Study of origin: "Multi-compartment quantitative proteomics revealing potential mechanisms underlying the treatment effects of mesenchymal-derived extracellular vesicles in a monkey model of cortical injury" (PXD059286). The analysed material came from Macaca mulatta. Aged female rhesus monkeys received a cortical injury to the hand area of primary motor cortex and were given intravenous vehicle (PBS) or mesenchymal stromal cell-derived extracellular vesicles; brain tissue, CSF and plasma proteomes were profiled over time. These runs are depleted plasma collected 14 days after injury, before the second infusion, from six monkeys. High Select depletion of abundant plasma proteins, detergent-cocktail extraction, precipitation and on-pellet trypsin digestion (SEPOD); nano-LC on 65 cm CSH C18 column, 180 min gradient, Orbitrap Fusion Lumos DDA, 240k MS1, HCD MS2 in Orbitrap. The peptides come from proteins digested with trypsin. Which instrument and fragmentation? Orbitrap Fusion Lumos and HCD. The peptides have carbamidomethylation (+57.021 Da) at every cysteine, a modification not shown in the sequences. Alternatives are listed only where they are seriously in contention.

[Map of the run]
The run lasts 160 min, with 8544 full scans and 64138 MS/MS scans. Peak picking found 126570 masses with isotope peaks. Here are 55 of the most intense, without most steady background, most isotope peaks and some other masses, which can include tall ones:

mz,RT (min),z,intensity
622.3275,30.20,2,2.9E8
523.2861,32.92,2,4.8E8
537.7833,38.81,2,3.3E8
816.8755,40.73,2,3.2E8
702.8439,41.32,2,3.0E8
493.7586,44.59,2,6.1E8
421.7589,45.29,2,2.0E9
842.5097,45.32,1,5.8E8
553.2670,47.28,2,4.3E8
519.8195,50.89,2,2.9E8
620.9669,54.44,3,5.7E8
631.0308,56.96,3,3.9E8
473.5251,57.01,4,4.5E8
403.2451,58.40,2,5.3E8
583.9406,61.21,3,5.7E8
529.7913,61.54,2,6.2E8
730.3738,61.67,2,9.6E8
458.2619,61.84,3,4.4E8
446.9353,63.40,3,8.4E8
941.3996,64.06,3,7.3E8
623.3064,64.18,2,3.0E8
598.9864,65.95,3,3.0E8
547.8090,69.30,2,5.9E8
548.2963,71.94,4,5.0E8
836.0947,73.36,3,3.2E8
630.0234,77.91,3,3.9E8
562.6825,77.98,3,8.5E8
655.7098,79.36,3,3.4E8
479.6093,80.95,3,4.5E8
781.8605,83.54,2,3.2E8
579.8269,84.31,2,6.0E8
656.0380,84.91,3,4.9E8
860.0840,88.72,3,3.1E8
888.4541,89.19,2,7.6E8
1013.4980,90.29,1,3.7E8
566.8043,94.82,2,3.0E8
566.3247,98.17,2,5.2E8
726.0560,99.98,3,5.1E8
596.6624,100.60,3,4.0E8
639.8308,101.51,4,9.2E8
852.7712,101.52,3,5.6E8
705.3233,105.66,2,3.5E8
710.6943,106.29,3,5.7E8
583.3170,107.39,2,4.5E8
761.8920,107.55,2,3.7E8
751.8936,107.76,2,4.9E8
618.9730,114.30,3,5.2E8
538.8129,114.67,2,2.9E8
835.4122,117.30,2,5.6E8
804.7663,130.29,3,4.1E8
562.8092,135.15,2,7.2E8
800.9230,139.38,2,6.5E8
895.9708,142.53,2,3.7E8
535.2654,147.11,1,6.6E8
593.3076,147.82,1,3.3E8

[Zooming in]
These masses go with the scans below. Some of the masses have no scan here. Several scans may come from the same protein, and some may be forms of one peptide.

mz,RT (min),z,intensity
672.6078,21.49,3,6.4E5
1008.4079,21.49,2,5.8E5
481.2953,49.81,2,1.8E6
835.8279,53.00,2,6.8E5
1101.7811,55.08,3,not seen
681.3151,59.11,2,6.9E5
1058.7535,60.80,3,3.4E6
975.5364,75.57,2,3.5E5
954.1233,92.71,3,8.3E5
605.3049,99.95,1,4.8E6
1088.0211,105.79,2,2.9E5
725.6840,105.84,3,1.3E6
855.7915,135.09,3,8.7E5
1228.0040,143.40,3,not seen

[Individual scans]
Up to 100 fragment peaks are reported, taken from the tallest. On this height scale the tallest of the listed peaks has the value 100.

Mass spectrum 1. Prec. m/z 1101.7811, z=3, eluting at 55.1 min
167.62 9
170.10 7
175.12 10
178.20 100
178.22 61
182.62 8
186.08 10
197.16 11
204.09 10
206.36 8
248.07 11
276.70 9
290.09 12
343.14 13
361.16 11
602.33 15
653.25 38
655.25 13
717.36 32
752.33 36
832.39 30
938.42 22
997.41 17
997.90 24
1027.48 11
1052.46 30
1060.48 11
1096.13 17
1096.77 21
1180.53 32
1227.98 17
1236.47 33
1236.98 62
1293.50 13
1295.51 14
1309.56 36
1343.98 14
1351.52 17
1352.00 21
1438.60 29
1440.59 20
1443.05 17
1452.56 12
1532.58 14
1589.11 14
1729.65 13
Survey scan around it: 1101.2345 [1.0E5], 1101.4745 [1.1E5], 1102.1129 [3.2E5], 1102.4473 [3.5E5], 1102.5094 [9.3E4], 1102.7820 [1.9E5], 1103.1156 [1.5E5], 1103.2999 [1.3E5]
Top hit: KLCSLDN[+0.9840]GECDQFCHEEQNSVVCSCAR [probable]
Source protein: Coagulation factor X (F10, F7HM21)
Assignments: 175.12 is y(1) | 248.07 is internal CS | 361.16 is internal LCS | 602.33 is b(5) | 653.25 is y(5) | 717.36 is b(6) | 752.33 is y(6) | 832.39 is b(7) | 938.42 is y(8) | 997.41 is y(16)-NH3++ | 997.90 is b(16)++ | 1052.46 is y(9) | 1180.53 is y(10) | 1227.98 is y(20)-NH3++ | 1236.47 is y(20)++ | 1236.98 is y(20)++ iso1 | 1293.50 is b(11) | 1309.56 is y(11) | 1351.52 is y(22)++ | 1438.60 is y(12) | 1440.59 is b(24)-H2O++ | 1443.05 is y(24)-NH3++

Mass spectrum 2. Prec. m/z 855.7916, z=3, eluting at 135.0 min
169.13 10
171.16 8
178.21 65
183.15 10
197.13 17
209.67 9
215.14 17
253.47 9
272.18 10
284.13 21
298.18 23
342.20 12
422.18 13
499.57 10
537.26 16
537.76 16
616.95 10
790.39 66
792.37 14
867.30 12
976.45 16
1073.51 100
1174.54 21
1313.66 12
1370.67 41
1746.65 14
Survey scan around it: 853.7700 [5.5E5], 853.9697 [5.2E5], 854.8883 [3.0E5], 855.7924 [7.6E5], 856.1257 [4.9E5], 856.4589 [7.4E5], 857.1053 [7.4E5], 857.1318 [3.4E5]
Top hit: DILLTQTPLSLPVTPGEPASISCR [probable]
Source protein: Ig-like domain-containing protein (F7HD17)
Assignments: 169.13 is internal PV-CO | 197.13 is internal PV | 215.14 is internal LT | 284.13 is internal PGE | 298.18 is internal PLS | 342.20 is b(3) | 422.18 is y(3) | 537.26 is y(10)++ | 537.76 is y(10)++ iso1 | 790.39 is y(7) | 976.45 is y(9) | 1073.51 is y(10) | 1174.54 is y(11) | 1370.67 is y(13)

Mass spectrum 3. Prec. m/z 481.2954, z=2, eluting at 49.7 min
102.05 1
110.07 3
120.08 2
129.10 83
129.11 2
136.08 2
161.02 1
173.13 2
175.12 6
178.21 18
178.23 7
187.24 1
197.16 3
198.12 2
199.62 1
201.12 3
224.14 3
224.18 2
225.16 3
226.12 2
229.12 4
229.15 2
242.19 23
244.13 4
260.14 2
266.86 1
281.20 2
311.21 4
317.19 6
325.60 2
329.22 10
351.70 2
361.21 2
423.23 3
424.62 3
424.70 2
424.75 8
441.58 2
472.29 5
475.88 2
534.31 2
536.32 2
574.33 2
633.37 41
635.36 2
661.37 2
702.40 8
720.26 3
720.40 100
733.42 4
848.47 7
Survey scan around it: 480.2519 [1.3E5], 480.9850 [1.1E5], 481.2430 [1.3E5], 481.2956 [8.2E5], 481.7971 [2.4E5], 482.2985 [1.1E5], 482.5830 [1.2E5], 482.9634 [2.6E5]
Top hit: LKSPITFR [secure]
Source protein: Coagulation factor X (F10, F7HM21)
Assignments: 120.08 is immonium F | 129.11 is immonium R | 175.12 is y(1) | 224.18 is b(2)-H2O | 225.16 is b(2)-NH3 | 242.19 is b(2) | 311.21 is b(3)-H2O | 317.19 is y(5)++ | 329.22 is b(3) | 351.70 is y(6)-H2O++ | 423.23 is y(3) | 424.75 is y(7)++ | 472.29 is parent-H2O++ | 536.32 is y(4) | 633.37 is y(5) | 702.40 is y(6)-H2O | 720.40 is y(6)

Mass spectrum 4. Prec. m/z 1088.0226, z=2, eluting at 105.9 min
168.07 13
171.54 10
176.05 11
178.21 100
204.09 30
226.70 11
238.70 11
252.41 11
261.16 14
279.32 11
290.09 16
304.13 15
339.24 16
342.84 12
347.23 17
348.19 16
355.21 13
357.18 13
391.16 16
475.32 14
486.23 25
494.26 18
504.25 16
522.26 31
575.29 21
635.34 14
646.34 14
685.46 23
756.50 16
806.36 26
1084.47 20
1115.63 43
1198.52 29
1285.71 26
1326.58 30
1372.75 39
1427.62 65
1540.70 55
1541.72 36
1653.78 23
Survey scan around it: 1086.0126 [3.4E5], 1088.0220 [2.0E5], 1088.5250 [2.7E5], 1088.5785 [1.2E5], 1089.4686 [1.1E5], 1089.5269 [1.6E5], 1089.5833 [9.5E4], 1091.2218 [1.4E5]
Top hit: LSSSFIITQNMFCAGYHAK [secure]
Source protein: Coagulation factor X (F10, F7HM21)
Assignments: 348.19 is internal SFI | 355.21 is y(3) | 357.18 is b(4)-H2O | 494.26 is a(5) | 504.25 is b(5)-H2O | 522.26 is b(5) | 575.29 is y(5) | 635.34 is b(6) | 646.34 is y(6) | 806.36 is y(7) | 1084.47 is y(9) | 1198.52 is y(10) | 1326.58 is y(11) | 1427.62 is y(12) | 1540.70 is y(13) | 1653.78 is y(14)

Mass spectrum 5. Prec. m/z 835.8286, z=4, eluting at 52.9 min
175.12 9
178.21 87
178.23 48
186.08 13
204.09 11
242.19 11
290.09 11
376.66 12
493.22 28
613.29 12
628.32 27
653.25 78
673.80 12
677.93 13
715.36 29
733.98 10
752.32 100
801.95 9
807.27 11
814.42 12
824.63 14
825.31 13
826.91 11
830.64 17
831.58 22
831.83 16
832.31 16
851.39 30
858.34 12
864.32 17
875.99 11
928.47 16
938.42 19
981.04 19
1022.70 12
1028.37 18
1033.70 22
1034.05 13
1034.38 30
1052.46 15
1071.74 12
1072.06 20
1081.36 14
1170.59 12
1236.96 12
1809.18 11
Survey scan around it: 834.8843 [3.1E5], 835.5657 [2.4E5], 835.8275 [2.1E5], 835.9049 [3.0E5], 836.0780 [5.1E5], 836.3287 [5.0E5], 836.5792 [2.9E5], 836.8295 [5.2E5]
Top hit: KLCSLDNGECDQFCHEEQNSVVCSCAR with a calcium ion in place of two protons (+37.947 Da); the site is not settled [uncertain]
Source protein: Coagulation factor X (F10, F7HM21), if the peptide is right
Assignments: 175.12 is y(1) | 242.19 is b(2) | 376.66 is y(6)++ | 493.22 is y(4) | 653.25 is y(5) | 752.32 is y(6) | 830.64 is b(20)+++ | 831.58 is parent-NH3++++ | 831.83 is parent-NH3++++ iso1 | 851.39 is y(7) | 938.42 is y(8) | 1033.70 is y(25)+++ | 1052.46 is y(9)

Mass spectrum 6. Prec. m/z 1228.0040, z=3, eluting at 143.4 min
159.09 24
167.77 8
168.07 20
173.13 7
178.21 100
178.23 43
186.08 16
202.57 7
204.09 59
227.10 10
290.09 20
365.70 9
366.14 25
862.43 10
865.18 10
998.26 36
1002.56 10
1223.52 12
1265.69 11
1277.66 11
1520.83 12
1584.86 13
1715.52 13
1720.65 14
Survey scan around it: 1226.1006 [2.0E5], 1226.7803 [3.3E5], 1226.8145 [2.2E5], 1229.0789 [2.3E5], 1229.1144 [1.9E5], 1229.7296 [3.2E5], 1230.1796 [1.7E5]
Top hit: unknown

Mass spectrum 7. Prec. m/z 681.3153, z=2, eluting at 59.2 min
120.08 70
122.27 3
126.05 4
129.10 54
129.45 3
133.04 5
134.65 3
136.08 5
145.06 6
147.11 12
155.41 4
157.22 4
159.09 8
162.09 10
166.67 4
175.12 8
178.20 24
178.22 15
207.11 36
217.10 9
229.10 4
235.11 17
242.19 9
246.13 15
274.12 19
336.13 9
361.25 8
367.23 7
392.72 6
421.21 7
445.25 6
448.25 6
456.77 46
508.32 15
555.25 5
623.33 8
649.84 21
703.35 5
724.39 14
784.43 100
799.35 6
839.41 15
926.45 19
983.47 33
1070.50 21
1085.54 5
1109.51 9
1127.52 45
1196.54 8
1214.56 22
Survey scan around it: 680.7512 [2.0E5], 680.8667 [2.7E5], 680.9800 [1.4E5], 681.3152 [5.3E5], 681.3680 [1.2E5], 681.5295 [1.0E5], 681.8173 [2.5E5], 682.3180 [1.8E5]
Top hit: FSGSGSDTDFTLK [secure]
Source protein: Ig-like domain-containing protein (F7HD17)
Assignments: 120.08 is immonium F | 129.10 is y(1)-H2O | 145.06 is internal SG | 147.11 is y(1) | 207.11 is a(2) | 217.10 is b(2)-H2O | 235.11 is b(2) | 242.19 is y(2)-H2O | 274.12 is b(3)-H2O | 361.25 is y(3) | 508.32 is y(4) | 555.25 is y(11)-H2O++ | 623.33 is y(5) | 724.39 is y(6) | 839.41 is y(7) | 926.45 is y(8) | 983.47 is y(9) | 1070.50 is y(10) | 1109.51 is y(11)-H2O | 1127.52 is y(11) | 1196.54 is y(12)-H2O | 1214.56 is y(12)

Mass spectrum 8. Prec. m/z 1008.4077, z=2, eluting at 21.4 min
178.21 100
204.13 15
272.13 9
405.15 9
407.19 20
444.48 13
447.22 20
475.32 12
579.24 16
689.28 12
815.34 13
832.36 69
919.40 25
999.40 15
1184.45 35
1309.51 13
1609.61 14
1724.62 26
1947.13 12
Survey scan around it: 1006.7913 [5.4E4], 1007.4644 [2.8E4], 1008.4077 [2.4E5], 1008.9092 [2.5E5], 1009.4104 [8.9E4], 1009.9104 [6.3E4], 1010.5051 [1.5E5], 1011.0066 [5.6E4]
Top hit: YKDGDQCETSPCQNEGK [secure]
Source protein: Coagulation factor X (F10, F7HM21)
Assignments: 204.13 is y(2) | 407.19 is b(3) | 447.22 is y(4) | 579.24 is b(5) | 689.28 is b(6)-H2O | 815.34 is y(7)-NH3 | 832.36 is y(7) | 919.40 is y(8) | 999.40 is parent-H2O++ | 1184.45 is b(10) | 1309.51 is y(11) | 1609.61 is y(14) | 1724.62 is y(15)

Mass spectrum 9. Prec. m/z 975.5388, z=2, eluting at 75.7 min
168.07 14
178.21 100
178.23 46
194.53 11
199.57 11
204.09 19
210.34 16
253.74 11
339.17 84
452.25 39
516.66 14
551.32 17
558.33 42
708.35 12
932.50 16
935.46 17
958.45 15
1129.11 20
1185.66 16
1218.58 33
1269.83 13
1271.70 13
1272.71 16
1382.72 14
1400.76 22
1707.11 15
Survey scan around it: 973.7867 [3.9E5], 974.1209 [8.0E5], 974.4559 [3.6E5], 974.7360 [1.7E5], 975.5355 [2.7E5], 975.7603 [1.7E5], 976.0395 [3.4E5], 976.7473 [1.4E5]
Top hit: [-17.0265]-QVQLVQSGAEIKQPGASVK [probable]
Source protein: Ig-like domain-containing protein (EGK_21379, G8F1N7)
Assignments: 339.17 is b(3) | 452.25 is b(4) | 551.32 is b(5) | 558.33 is y(6) | 1271.70 is y(13) | 1272.71 is y(13) iso1 | 1382.72 is y(14)-NH3

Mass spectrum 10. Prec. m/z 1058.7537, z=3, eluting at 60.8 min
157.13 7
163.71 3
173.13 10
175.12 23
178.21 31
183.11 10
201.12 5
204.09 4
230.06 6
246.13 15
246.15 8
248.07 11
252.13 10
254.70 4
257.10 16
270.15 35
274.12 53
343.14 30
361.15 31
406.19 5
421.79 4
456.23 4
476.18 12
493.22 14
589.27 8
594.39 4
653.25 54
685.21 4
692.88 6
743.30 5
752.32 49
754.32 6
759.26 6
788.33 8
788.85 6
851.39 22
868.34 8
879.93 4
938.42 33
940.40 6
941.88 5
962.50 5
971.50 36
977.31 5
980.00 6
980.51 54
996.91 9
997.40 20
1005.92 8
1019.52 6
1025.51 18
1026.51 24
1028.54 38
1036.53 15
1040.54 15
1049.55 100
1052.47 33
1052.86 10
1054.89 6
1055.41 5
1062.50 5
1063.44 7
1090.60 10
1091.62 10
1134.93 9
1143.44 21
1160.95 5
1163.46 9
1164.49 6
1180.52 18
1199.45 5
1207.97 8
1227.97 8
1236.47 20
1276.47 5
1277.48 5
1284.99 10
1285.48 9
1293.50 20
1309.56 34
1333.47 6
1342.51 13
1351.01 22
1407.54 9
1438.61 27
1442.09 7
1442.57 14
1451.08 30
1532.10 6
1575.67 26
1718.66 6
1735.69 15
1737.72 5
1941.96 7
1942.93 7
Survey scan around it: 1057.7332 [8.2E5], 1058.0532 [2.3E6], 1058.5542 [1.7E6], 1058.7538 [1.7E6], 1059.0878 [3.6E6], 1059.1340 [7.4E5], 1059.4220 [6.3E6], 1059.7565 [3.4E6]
Relative to scan 1, this peptide measures about 129.08 Da lighter. The peaks in common include scan 1's y(5), y(6), y(8), y(9), y(10), y(11), y(12) and y(20)++.
Top hit: LCSLDNGECDQFCHEEQNSVVCSCAR [secure]
Source protein: Coagulation factor X (F10, F7HM21)
Assignments: 173.13 is internal SL-CO | 175.12 is y(1) | 183.11 is internal SL-H2O | 201.12 is internal SL | 230.06 is internal CS-H2O | 246.13 is a(2) | 246.15 is y(2) | 248.07 is internal CS | 274.12 is b(2) | 343.14 is b(3)-H2O | 361.15 is b(3) | 406.19 is y(3) | 456.23 is b(4)-H2O | 476.18 is internal CSLD | 493.22 is y(4) | 589.27 is b(5) | 653.25 is y(5) | 743.30 is b(7)-NH3 | 752.32 is y(6) | 788.33 is y(13)++ | 851.39 is y(7) | 938.42 is y(8) | 941.88 is y(15)++ | 996.91 is y(16)-H2O++ | 997.40 is y(16)-NH3++ | 1005.92 is y(16)++ | 1052.47 is y(9) | 1063.44 is y(17)++ | 1134.93 is y(18)-NH3++ | 1143.44 is y(18)++ | 1180.52 is y(10) | 1199.45 is y(19)-NH3++ | 1207.97 is y(19)++ | 1227.97 is y(20)-NH3++ | 1236.47 is y(20)++ | 1284.99 is y(21)-NH3++ | 1293.50 is y(21)++ | 1309.56 is y(11) | 1342.51 is y(22)-NH3++ | 1351.01 is y(22)++ | 1407.54 is y(23)++ | 1438.61 is y(12) | 1442.57 is y(24)-NH3++ | 1451.08 is y(24)++ | 1575.67 is y(13) | 1718.66 is b(14)-H2O | 1735.69 is y(14)

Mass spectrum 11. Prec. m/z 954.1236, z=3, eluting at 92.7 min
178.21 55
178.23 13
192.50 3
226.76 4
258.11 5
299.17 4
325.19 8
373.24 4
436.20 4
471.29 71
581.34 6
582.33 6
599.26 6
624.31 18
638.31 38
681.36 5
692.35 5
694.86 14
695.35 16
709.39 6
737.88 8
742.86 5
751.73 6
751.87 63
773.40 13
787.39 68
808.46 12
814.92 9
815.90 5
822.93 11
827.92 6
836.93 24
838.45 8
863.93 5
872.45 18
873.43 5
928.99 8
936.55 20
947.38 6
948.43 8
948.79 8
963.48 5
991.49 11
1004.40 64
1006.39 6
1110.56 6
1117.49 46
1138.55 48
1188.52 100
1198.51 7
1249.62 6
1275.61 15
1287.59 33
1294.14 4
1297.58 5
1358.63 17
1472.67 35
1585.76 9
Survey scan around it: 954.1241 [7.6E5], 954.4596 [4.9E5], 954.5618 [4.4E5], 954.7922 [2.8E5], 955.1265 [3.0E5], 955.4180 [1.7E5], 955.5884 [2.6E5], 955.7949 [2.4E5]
Top hit: not identified

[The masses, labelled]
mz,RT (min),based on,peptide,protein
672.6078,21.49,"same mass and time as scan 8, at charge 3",YKDGDQCETSPCQNEGK,F10
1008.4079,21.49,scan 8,YKDGDQCETSPCQNEGK,F10
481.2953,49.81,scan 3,LKSPITFR,F10
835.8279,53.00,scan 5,"KLCSLDNGECDQFCHEEQNSVVCSCAR plus a calcium ion in place of two protons (+37.947 Da), site not determined (only a guess)","F10, if the peptide is right"
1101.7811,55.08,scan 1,KLCSLDN[+0.9840]GECDQFCHEEQNSVVCSCAR,F10
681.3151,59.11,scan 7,FSGSGSDTDFTLK,Ig-like domain-containing protein (F7HD17)
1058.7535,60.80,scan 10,LCSLDNGECDQFCHEEQNSVVCSCAR,F10
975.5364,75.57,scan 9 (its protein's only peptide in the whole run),[-17.0265]-QVQLVQSGAEIKQPGASVK,Ig-like domain-containing protein (G8F1N7) (rests on one peptide)
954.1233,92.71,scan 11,not assigned,-
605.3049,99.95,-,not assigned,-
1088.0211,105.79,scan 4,LSSSFIITQNMFCAGYHAK,F10
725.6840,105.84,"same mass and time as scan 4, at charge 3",LSSSFIITQNMFCAGYHAK,F10
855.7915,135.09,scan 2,DILLTQTPLSLPVTPGEPASISCR,Ig-like domain-containing protein (F7HD17)
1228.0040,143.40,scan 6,not assigned,-

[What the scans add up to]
- Scans 1, 3, 4, 8 and 10: 5 peptides of Coagulation factor X (F10, F7HM21). These scans cover residues 84-100, 127-153, 328-335 and 392-410 of its 488 residues. Scan 5 may belong here too.
- Scans 2 and 7: 2 peptides of Ig-like domain-containing protein (F7HD17). These scans cover residues 34-57 and 100-112 of its 155 residues.